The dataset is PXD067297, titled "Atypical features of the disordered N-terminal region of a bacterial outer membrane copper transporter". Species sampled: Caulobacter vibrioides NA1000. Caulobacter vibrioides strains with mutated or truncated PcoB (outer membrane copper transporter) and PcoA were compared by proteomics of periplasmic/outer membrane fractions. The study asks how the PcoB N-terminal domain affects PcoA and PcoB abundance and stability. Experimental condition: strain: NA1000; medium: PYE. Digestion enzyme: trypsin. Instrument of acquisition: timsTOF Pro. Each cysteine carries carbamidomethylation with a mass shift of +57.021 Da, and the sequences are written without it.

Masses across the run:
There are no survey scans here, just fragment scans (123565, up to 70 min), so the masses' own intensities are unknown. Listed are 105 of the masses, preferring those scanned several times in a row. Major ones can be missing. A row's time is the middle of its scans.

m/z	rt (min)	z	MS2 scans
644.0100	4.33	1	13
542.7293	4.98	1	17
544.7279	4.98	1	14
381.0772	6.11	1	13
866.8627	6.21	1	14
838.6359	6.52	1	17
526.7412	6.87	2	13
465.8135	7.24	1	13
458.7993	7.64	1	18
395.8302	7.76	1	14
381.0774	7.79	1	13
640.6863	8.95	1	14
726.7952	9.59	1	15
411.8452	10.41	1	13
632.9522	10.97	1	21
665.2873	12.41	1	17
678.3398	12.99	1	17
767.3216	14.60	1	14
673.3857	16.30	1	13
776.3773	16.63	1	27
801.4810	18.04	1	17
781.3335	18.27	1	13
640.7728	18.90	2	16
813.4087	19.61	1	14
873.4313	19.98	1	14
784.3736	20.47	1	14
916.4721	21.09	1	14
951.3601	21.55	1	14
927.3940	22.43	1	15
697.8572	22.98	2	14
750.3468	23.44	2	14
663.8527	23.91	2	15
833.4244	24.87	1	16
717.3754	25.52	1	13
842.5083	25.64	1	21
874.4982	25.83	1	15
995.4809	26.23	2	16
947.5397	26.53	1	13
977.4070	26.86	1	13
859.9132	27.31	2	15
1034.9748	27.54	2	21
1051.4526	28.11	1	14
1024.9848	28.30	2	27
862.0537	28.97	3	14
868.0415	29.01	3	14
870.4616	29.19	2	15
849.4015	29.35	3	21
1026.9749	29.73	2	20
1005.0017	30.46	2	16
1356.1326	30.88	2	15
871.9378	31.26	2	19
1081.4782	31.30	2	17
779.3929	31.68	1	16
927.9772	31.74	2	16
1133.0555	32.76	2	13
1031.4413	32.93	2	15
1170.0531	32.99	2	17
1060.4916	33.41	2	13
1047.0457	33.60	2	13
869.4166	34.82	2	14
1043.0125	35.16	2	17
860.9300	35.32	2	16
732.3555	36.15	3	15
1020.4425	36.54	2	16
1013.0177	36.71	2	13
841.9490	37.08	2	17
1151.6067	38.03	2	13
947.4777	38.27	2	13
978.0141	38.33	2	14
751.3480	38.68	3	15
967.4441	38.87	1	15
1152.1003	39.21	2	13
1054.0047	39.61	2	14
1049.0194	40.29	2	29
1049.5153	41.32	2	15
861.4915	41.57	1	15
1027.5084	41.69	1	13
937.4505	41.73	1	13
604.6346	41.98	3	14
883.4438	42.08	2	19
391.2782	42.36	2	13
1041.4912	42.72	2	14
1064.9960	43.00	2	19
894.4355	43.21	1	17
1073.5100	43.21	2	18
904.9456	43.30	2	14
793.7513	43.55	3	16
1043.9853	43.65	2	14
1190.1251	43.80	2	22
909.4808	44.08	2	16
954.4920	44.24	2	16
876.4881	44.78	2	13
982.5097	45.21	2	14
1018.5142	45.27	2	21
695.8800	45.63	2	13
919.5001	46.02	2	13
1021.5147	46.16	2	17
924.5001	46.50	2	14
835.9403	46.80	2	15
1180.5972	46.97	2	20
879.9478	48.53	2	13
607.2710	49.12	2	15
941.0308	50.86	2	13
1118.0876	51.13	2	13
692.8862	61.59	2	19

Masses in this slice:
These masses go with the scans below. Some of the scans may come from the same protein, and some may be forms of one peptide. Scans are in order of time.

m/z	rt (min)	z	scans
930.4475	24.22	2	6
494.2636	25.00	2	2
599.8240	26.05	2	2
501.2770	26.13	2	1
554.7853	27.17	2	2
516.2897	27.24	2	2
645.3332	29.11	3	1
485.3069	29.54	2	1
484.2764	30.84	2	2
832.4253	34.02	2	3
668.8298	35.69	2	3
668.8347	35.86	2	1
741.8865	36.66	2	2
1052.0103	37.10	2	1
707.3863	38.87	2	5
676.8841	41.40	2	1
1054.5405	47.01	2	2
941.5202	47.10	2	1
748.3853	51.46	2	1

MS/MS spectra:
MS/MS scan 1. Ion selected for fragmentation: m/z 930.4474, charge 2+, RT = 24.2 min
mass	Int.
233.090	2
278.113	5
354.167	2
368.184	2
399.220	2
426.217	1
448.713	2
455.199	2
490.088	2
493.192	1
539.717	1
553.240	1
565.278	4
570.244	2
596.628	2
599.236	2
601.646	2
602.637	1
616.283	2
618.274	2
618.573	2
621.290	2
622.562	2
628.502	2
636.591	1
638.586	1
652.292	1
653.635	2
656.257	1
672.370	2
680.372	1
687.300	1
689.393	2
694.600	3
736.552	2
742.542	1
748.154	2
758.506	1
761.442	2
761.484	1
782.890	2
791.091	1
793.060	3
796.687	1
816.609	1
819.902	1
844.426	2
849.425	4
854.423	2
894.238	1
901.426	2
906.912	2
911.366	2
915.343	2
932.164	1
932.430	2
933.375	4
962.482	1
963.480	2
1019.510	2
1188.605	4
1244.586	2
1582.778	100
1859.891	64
Best match: YNPPSGGPAGSDATSAIAAR
Match probability: 90%
Source protein: Phosphoglucomutase (CCNA_00083, A0A0H3C2P3)
Assigned peaks:
278.113	b2
672.370	y7-NH3
689.393	y7
782.890	y18-H2O^2+
962.482	y10
1019.510	y11
1582.778	y18
1859.891	precursor

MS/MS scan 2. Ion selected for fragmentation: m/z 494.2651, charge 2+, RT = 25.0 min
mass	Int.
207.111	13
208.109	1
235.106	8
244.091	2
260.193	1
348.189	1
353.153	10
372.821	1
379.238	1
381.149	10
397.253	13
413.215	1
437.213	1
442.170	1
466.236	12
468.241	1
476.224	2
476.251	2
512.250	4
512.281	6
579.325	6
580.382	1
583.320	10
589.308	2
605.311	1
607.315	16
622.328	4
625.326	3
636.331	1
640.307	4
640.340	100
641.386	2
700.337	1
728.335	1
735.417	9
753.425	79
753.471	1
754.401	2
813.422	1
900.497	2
Best match: SFLGADHLK
Match probability: 99%
Source protein: Phosphoglucomutase (CCNA_00083, A0A0H3C2P3)
Assigned peaks:
207.111	a2
235.106	b2
244.091	internal GAD
260.193	y2
348.189	b3
381.149	internal GADH
397.253	y3
437.213	internal ADHL
476.251	b5
512.281	y4
583.320	y5
622.328	y6-H2O
640.340	y6
700.337	a7
728.335	b7
735.417	y7-H2O
753.425	y7
900.497	y8

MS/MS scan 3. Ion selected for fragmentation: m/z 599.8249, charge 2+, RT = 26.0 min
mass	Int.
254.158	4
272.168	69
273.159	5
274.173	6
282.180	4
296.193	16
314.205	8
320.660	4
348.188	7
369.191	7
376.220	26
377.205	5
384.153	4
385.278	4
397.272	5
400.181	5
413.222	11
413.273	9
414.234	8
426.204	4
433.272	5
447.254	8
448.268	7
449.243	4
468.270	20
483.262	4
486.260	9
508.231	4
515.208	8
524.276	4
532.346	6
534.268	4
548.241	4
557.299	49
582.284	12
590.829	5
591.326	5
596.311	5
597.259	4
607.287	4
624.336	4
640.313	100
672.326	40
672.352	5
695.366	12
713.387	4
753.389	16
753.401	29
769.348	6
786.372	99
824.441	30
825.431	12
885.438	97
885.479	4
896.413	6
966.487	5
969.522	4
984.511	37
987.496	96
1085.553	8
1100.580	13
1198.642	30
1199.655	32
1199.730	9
Best match: LTVVNDAVDPR
Match probability: 99%
Source protein: Phosphoglucomutase (CCNA_00083, A0A0H3C2P3)
Assigned peaks:
254.158	y2-H2O
272.168	y2
296.193	b3-H2O
314.205	b3
369.191	y3-H2O
385.278	a4
400.181	internal VNDA
413.273	b4
414.234	internal TVVN
486.260	y4
534.268	y10-H2O^2+
557.299	y5
624.336	b6-H2O
672.326	y6
695.366	b7-H2O
713.387	b7
769.348	y7-NH3
786.372	y7
885.438	y8
966.487	y9-H2O
984.511	y9
1085.553	y10
1198.642	precursor
1199.655	precursor 13C

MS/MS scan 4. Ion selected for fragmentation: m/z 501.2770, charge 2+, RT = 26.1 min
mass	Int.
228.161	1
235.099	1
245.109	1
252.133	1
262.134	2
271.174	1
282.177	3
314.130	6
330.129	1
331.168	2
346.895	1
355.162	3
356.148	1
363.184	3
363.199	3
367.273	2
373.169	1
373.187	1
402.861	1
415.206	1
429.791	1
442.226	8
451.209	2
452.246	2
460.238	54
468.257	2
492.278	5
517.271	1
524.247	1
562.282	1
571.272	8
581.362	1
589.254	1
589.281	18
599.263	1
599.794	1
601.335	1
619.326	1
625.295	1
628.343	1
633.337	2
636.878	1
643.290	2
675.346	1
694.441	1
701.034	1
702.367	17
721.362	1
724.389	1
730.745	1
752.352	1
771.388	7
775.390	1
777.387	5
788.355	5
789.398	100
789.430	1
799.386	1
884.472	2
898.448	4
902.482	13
Best match: VLSLEPTDK
Match probability: 99%
Source protein: Tetratricopeptide repeat family protein (CCNA_01396, A0A0H3C996)
Assigned peaks:
245.109	y2-NH3
282.177	b3-H2O
363.184	y3
442.226	y4-H2O
460.238	y4
492.278	precursor-H2O^2+
571.272	y5-H2O
589.281	y5
702.367	y6
771.388	y7-H2O
789.398	y7
884.472	y8-H2O
902.482	y8

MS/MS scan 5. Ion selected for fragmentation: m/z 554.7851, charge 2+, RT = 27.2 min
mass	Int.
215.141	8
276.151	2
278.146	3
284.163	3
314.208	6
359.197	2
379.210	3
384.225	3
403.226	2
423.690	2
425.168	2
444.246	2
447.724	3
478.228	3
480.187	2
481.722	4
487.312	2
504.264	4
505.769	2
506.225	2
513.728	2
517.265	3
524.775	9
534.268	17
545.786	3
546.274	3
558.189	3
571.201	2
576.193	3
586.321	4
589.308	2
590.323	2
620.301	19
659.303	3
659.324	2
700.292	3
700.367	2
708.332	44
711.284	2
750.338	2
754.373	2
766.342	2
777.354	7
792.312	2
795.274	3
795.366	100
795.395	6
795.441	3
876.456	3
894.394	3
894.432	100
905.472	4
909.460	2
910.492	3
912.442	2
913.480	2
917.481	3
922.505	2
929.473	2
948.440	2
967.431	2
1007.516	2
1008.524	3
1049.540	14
Best match: TLVSSSMIDR
Match probability: 99%
Source protein: Phosphoglucomutase (CCNA_00083, A0A0H3C2P3)
Assigned peaks:
215.141	b2
314.208	b3
403.226	y3
447.724	y8^2+
504.264	y9^2+
534.268	y4
545.786	precursor-H2O^2+
546.274	precursor-NH3^2+
708.332	y6
777.354	y7-H2O
795.366	y7
894.432	y8
1007.516	y9
1008.524	y9 13C

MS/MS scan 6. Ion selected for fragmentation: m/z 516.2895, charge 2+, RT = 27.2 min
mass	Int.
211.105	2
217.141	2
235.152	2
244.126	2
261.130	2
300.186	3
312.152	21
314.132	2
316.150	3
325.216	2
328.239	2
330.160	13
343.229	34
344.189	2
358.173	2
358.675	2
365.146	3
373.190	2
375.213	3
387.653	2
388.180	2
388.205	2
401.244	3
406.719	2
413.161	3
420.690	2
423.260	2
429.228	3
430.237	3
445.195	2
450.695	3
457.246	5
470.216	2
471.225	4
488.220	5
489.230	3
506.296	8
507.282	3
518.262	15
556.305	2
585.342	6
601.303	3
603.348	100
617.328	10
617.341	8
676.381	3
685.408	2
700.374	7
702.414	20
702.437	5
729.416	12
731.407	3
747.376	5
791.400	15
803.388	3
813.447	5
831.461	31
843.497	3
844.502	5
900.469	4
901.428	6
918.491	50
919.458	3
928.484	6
Best match: LSEVPYPVK
Match probability: 99%
Source protein: Small ribosomal subunit protein uS4 (rpsD, B8H053)
Assigned peaks:
312.152	b3-H2O
316.150	internal SEV
330.160	b3
343.229	y3
358.173	internal PYP
429.228	b4
489.230	internal EVPY
506.296	y4
507.282	precursor-H2O^2+
603.348	y5
702.414	y6
813.447	y7-H2O
831.461	y7
900.469	y8-H2O
918.491	y8

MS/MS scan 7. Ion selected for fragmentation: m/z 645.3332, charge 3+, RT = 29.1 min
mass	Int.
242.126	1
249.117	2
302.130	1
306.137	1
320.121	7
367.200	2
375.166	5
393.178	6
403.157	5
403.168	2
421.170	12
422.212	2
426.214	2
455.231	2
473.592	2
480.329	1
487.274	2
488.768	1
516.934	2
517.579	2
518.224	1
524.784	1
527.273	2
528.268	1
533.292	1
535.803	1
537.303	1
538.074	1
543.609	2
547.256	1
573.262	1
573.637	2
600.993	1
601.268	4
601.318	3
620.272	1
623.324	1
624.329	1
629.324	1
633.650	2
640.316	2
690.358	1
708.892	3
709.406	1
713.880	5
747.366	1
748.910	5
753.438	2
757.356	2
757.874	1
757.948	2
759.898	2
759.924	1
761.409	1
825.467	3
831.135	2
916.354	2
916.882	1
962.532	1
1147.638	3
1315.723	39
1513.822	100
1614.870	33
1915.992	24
Best match: DGFTPTPAVSHAILTHNR
Match probability: 99%
Source protein: Phosphoglucomutase (CCNA_00083, A0A0H3C2P3)
Assigned peaks:
320.121	b3
367.200	internal PTPA
393.178	a4
403.157	b4-H2O
421.170	b4
426.214	y3
518.224	b5
524.784	y9^2+
527.273	y4
601.268	b6-H2O
601.318	y11-NH3^2+
623.324	y5-NH3
708.892	y13^2+
748.910	y14-NH3^2+
753.438	y6
1147.638	y10
1315.723	y12
1513.822	y14
1614.870	y15

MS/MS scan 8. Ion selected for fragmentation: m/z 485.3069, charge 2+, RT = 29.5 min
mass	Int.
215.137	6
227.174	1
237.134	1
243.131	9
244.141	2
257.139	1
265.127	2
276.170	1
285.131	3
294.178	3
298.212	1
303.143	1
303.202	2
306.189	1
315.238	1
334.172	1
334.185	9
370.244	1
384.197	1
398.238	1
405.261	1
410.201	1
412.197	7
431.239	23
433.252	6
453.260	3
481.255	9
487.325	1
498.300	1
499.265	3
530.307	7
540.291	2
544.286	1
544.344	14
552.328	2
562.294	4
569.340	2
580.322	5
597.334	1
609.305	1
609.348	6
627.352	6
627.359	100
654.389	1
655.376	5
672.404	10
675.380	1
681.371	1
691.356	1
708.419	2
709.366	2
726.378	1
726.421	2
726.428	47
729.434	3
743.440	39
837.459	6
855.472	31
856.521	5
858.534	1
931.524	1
Best match: LLAQGLAGVK
Match probability: 99%
Source protein: Phosphoglucomutase (CCNA_00083, A0A0H3C2P3)
Assigned peaks:
227.174	b2
298.212	b3
303.202	y3
487.325	y5
544.344	y6
655.376	y7-NH3
672.404	y7
726.421	y8-NH3
743.440	y8
856.521	y9

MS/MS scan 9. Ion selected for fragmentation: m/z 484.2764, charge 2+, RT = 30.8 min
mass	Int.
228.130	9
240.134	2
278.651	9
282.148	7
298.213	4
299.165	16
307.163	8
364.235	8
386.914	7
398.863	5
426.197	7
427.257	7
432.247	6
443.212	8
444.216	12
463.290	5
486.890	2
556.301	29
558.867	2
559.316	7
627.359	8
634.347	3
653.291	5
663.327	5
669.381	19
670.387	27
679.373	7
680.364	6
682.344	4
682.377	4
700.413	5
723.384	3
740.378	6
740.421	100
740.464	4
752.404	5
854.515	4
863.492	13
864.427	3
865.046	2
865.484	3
Best match: NLALLHMR
Match probability: 99%
Source protein: Exopolyphosphatase (ppx1, A0A0H3C928)
Assigned peaks:
228.130	b2
278.651	y4^2+
282.148	b3-NH3
298.213	internal LAL
299.165	b3
426.197	y3-NH3
427.257	y7^2+
443.212	y3
556.301	y4
669.381	y5
723.384	y6-NH3
740.421	y6

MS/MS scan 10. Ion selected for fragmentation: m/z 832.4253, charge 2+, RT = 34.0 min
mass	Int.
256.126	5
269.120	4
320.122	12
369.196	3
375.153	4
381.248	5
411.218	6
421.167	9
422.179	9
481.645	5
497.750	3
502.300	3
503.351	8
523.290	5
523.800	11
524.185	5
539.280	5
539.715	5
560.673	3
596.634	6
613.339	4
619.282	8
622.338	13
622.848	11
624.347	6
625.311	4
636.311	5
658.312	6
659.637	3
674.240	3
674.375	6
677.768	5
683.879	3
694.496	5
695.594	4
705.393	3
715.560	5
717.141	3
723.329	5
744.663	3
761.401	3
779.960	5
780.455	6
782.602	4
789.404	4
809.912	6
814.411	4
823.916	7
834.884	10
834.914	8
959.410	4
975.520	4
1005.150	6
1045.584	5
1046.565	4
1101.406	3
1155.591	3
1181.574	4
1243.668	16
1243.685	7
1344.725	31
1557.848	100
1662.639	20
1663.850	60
Best match: not identified

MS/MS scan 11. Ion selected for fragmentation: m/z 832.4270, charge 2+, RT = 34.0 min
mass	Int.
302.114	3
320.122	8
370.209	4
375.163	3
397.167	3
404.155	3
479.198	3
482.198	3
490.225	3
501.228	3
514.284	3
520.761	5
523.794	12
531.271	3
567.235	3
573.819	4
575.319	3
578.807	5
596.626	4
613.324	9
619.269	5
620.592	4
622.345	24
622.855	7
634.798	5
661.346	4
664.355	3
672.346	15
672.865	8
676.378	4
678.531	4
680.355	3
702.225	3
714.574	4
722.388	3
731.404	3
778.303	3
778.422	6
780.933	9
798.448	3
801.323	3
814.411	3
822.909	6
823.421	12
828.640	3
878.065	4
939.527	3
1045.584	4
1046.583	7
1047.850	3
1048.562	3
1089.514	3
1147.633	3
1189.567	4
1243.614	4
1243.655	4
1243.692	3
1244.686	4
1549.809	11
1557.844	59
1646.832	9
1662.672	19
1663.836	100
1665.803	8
Against scan 7, the neutral mass is about 270.14 Da lighter. Shared peaks include that scan's b3. Shifted by that mass, divided by the ion's charge: that scan's y12 to 1045.584 (y10 here), y13^2+ to 573.819 (y11^2+ here), y14 to 1243.692 (y12 here).
Best match: DGFTPTPAVSHAILTH
Match probability: 75%
Source protein: Phosphoglucomutase (CCNA_00083, A0A0H3C2P3), if the peptide is right
Assigned peaks:
302.114	b3-H2O
320.122	b3
370.209	y3
514.284	y10-H2O^2+
573.819	y11^2+
619.269	b6
622.345	y12^2+
672.865	y13^2+
778.422	y7
823.421	precursor-H2O^2+
1045.584	y10
1243.692	y12
1244.686	y12 13C
1663.836	precursor

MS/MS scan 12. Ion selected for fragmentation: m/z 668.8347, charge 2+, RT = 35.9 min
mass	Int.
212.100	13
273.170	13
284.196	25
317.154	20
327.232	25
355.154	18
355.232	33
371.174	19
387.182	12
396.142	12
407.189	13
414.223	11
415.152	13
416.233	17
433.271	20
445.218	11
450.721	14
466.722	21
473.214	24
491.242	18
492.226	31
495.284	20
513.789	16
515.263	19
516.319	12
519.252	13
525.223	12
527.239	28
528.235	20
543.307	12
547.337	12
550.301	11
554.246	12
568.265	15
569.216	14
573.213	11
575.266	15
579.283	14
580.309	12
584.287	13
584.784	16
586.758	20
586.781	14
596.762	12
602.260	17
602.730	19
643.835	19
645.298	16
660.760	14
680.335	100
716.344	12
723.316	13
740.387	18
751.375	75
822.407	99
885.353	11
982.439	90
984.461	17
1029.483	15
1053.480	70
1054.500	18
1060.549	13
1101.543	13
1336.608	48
Best match: GLIACAATFAGER
Match probability: 99%
Source protein: Tetratricopeptide repeat family protein (CCNA_01396, A0A0H3C996)
Assigned peaks:
284.196	b3
355.232	b4
515.263	b5
527.239	y10^2+
575.266	y11-NH3^2+
579.283	y5
680.335	y6
751.375	y7
822.407	y8
982.439	y9
1053.480	y10

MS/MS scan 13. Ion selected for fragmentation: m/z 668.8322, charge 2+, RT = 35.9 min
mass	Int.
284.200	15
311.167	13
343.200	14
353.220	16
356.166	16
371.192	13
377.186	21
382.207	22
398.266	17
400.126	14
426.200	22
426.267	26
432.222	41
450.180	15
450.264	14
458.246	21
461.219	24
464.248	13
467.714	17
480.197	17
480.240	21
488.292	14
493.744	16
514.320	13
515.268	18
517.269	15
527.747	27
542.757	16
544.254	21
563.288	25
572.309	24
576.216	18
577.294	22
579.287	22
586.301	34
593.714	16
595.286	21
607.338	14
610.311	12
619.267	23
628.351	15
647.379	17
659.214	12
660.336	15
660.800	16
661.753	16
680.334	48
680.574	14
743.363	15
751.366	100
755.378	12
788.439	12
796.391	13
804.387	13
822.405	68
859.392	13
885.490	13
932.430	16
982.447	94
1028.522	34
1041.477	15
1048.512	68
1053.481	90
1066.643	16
Same precursor as scan 12 and at about the same time. Recurring here: scan 12's b3, b5, y5, y6, y7, y8, y9 and y10.
Best match: GLIACAATFAGER
Match probability: 99%
Source protein: Tetratricopeptide repeat family protein (CCNA_01396, A0A0H3C996)
Assigned peaks:
284.200	b3
432.222	y4
458.246	internal LIAC
515.268	b5
579.287	y5
586.301	b6
660.336	precursor-NH3^2+
680.334	y6
751.366	y7
804.387	y8-H2O
822.405	y8
982.447	y9
1053.481	y10

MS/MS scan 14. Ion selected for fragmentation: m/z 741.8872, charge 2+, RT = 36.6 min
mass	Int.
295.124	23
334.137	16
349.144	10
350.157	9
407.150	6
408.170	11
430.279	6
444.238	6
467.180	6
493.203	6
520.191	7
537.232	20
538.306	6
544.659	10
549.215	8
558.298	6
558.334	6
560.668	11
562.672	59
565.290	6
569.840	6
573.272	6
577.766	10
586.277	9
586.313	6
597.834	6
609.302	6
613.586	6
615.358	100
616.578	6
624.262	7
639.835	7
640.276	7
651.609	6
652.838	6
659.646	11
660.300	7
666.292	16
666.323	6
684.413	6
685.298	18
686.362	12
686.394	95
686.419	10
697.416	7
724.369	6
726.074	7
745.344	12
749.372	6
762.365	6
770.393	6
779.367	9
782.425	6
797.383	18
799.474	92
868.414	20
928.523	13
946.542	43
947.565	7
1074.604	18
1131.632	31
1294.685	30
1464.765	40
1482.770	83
Best match: TSYGQFLAGQAALR
Match probability: 99%
Source protein: Tetratricopeptide repeat family protein (CCNA_01396, A0A0H3C996)
Assigned peaks:
334.137	b3-H2O
430.279	y4
537.232	b5
558.334	y5
615.358	y6
666.292	b6-H2O
686.394	y7
779.367	b7-H2O
797.383	b7
799.474	y8
868.414	b8
946.542	y9
1074.604	y10
1131.632	y11
1294.685	y12
1482.770	precursor

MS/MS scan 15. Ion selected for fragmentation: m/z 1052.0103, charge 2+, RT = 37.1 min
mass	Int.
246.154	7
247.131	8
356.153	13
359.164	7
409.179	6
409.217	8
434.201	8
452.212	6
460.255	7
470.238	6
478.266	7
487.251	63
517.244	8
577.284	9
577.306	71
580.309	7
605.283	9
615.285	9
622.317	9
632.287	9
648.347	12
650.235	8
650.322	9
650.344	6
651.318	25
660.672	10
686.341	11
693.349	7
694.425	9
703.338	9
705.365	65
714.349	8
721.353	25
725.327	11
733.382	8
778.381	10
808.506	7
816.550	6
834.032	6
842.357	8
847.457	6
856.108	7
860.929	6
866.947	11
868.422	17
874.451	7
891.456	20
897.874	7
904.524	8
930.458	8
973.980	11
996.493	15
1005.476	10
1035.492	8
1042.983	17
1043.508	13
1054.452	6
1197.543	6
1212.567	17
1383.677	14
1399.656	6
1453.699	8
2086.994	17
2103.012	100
Best match: SASQLYAGLTDQYGAPAYAR
Match probability: 99%
Source protein: Phosphoglucomutase (CCNA_00083, A0A0H3C2P3)
Assigned peaks:
246.154	y2
356.153	b4-H2O
409.217	y3
487.251	b5
577.306	y5
622.317	a6
648.347	y6
650.322	b6
703.338	b7-H2O
705.365	y7
721.353	b7
778.381	b8
868.422	y8
891.456	b9
996.493	y9
1043.508	precursor-NH3^2+
1212.567	y11
1453.699	y14
2103.012	precursor

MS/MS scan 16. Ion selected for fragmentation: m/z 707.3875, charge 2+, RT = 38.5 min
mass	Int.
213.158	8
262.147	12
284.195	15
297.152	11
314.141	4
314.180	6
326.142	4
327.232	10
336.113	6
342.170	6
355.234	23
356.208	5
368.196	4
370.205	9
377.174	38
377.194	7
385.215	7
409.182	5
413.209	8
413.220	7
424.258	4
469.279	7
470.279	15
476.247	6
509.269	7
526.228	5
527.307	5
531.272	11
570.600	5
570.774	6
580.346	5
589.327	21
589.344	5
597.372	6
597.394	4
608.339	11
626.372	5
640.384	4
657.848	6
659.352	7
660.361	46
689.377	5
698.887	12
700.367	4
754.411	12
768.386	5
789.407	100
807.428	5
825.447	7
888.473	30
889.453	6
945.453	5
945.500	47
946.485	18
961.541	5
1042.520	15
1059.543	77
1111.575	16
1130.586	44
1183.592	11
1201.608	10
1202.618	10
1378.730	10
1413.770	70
Best match: VLAANGVEALVDSR
Match probability: 99%
Source protein: Phosphoglucomutase (CCNA_00083, A0A0H3C2P3)
Assigned peaks:
213.158	b2
262.147	y2
284.195	b3
355.234	b4
370.205	internal LAAN
377.174	y3
469.279	b5
476.247	y4
509.269	b6-NH3
589.327	y5
608.339	b7-NH3
657.848	y13^2+
660.361	y6
698.887	precursor-NH3^2+
754.411	b8
789.407	y7
807.428	b9-H2O
825.447	b9
888.473	y8
945.500	y9
1042.520	y10-NH3
1059.543	y10
1130.586	y11
1183.592	y12-H2O
1201.608	y12
1202.618	y12 13C
1413.770	precursor

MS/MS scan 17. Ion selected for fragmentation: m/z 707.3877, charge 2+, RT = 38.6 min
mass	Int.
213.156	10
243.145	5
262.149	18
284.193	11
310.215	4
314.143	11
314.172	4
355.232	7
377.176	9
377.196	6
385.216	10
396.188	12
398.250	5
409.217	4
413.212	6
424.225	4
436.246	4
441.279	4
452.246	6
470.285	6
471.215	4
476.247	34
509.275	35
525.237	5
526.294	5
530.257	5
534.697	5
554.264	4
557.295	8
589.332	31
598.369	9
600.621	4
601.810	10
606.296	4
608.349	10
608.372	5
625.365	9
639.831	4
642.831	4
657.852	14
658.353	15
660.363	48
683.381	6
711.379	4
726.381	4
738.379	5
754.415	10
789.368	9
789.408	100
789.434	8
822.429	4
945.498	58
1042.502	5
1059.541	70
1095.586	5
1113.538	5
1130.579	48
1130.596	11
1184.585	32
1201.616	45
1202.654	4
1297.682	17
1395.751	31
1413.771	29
The same precursor as scan 16 and at about the same time. Shared peaks include scan 16's y5, y6, y7, y9, y10, y11, y12 and y13^2+.
Best match: VLAANGVEALVDSR
Match probability: 99%
Source protein: Phosphoglucomutase (CCNA_00083, A0A0H3C2P3)
Assigned peaks:
213.156	b2
262.149	y2
284.193	b3
314.143	internal AANG
314.172	internal EAL
355.232	b4
377.176	y3
452.246	b5-NH3
476.247	y4
509.275	b6-NH3
526.294	b6
589.332	y5
608.349	b7-NH3
625.365	b7
657.852	y13^2+
658.353	y13^2+ 13C
660.363	y6
754.415	b8
789.408	y7
945.498	y9
1042.502	y10-NH3
1059.541	y10
1113.538	y11-NH3
1130.579	y11
1184.585	y12-NH3
1201.616	y12
1297.682	y13-NH3
1413.771	precursor

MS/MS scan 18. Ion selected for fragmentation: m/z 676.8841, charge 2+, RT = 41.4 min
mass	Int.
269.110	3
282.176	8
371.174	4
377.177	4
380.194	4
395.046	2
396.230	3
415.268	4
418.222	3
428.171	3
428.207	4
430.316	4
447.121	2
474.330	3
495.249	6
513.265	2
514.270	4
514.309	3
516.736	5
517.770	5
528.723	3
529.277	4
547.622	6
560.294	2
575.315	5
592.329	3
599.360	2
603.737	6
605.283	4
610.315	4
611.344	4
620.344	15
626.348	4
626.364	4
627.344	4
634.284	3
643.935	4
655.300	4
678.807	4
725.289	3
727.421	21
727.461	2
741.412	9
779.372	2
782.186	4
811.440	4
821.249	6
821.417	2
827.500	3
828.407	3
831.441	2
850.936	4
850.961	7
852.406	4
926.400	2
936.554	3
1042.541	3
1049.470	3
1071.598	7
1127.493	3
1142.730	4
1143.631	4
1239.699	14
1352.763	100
Best match: IPAGTSVPIVWGR
Match probability: 90%
Source protein: DUF1648 domain-containing protein (CCNA_00129, A0A0H3C4J6)
Assigned peaks:
282.176	b3
418.222	y3
513.265	internal PAGTSV
611.344	y12-H2O^2+
620.344	y12^2+
626.348	b7
727.421	y6
1071.598	y10
1239.699	y12
1352.763	precursor

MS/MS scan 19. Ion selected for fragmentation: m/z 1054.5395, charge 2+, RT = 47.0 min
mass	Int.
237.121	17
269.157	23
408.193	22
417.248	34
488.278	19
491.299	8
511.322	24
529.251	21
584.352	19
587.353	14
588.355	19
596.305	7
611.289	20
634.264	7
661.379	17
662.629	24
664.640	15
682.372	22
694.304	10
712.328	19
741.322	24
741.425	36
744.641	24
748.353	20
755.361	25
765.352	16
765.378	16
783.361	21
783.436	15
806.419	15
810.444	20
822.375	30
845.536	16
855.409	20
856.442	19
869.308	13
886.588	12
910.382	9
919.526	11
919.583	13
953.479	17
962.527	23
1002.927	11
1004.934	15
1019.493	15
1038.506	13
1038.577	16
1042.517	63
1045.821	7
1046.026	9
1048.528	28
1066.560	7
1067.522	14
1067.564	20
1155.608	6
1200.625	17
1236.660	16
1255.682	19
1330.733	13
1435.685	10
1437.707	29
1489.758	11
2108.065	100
Best match: AATYFGTAAVLGEDPGVIAER
Match probability: 90%
Source protein: Tetratricopeptide repeat family protein (CCNA_01396, A0A0H3C996)
Assigned peaks:
488.278	y4
587.353	y5
611.289	b6
712.328	b7
741.425	y7
765.352	b8-H2O
783.361	b8
856.442	y8
953.479	b10
1042.517	y10
1046.026	precursor-NH3^2+
1048.528	b11-H2O
1066.560	b11
1155.608	y11
1236.660	y12-H2O
2108.065	precursor

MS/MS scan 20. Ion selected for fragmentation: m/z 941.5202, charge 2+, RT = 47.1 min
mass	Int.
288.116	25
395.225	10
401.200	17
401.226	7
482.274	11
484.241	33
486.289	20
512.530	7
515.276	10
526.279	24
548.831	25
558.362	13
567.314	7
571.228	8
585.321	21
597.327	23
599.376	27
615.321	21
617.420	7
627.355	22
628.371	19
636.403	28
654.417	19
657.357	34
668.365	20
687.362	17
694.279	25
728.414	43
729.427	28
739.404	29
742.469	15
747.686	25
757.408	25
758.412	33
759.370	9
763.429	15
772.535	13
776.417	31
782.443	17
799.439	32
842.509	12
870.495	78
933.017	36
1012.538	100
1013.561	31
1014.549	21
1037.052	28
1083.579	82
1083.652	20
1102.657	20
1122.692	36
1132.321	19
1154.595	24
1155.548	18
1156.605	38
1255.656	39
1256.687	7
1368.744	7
Best match: AITDILTAAPGNGEAIGGLK
Match probability: 90%
Source protein: Phosphoglucomutase (CCNA_00083, A0A0H3C2P3)
Assigned peaks:
401.200	b4
558.362	y6
728.414	b7
870.495	b9
933.017	precursor-NH3^2+
1012.538	y11
1083.579	y12
1154.595	y13
1255.656	y14
1368.744	y15

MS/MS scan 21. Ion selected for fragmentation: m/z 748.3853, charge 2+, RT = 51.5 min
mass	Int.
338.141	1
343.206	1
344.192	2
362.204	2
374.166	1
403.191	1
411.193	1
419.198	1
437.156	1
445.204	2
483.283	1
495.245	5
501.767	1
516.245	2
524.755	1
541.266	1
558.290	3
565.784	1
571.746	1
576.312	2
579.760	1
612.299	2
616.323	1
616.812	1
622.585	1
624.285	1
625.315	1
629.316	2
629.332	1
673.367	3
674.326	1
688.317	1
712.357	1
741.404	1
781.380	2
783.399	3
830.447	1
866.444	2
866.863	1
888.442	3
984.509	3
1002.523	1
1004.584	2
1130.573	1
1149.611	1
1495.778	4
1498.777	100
Best match: ALTSNAATASIFTLD
Match probability: 90%
Source protein: Tetratricopeptide repeat family protein (CCNA_01396, A0A0H3C996)
Assigned peaks:
495.245	y4
541.266	b6-NH3
558.290	b6
612.299	b7-NH3
629.332	b7
712.357	b8-H2O
783.399	b9-H2O
888.442	b10
984.509	b11-NH3
1130.573	b12-H2O

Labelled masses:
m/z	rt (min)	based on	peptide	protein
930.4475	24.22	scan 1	YNPPSGGPAGSDATSAIAAR	Phosphoglucomutase (A0A0H3C2P3)
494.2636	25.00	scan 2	SFLGADHLK	Phosphoglucomutase (A0A0H3C2P3)
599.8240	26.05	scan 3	LTVVNDAVDPR	Phosphoglucomutase (A0A0H3C2P3)
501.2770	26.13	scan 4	VLSLEPTDK	Tetratricopeptide repeat family protein (A0A0H3C996)
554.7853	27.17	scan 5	TLVSSSMIDR	Phosphoglucomutase (A0A0H3C2P3)
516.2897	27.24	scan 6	LSEVPYPVK	rpsD
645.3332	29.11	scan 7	DGFTPTPAVSHAILTHNR	Phosphoglucomutase (A0A0H3C2P3)
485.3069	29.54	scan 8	LLAQGLAGVK	Phosphoglucomutase (A0A0H3C2P3)
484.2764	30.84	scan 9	NLALLHMR	ppx1
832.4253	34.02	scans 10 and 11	DGFTPTPAVSHAILTH (uncertain)	Phosphoglucomutase (A0A0H3C2P3), if the peptide is right
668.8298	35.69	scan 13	GLIACAATFAGER	Tetratricopeptide repeat family protein (A0A0H3C996)
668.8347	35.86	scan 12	GLIACAATFAGER	Tetratricopeptide repeat family protein (A0A0H3C996)
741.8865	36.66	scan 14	TSYGQFLAGQAALR	Tetratricopeptide repeat family protein (A0A0H3C996)
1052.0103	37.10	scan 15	SASQLYAGLTDQYGAPAYAR	Phosphoglucomutase (A0A0H3C2P3)
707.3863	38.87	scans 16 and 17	VLAANGVEALVDSR	Phosphoglucomutase (A0A0H3C2P3)
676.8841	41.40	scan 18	IPAGTSVPIVWGR	DUF1648 domain-containing protein (A0A0H3C4J6)
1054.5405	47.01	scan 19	AATYFGTAAVLGEDPGVIAER	Tetratricopeptide repeat family protein (A0A0H3C996)
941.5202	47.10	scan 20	AITDILTAAPGNGEAIGGLK	Phosphoglucomutase (A0A0H3C2P3)
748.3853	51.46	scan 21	ALTSNAATASIFTLD	Tetratricopeptide repeat family protein (A0A0H3C996)

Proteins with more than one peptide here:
- Scans 1, 2, 3, 5, 7, 8, 15, 16, 17 and 20: 9 peptides of Phosphoglucomutase (CCNA_00083, A0A0H3C2P3). These scans cover residues 100-131, 156-175, 179-188, 252-262, 349-358, 429-448, 478-497 and 522-530 of its 546 residues. Scan 11 may belong here too.
- Scans 4, 12, 13, 14, 19 and 21: 5 peptides of Tetratricopeptide repeat family protein (CCNA_01396, A0A0H3C996). These scans cover residues 43-56, 63-83, 205-219, 276-288 and 541-549 of its 576 residues.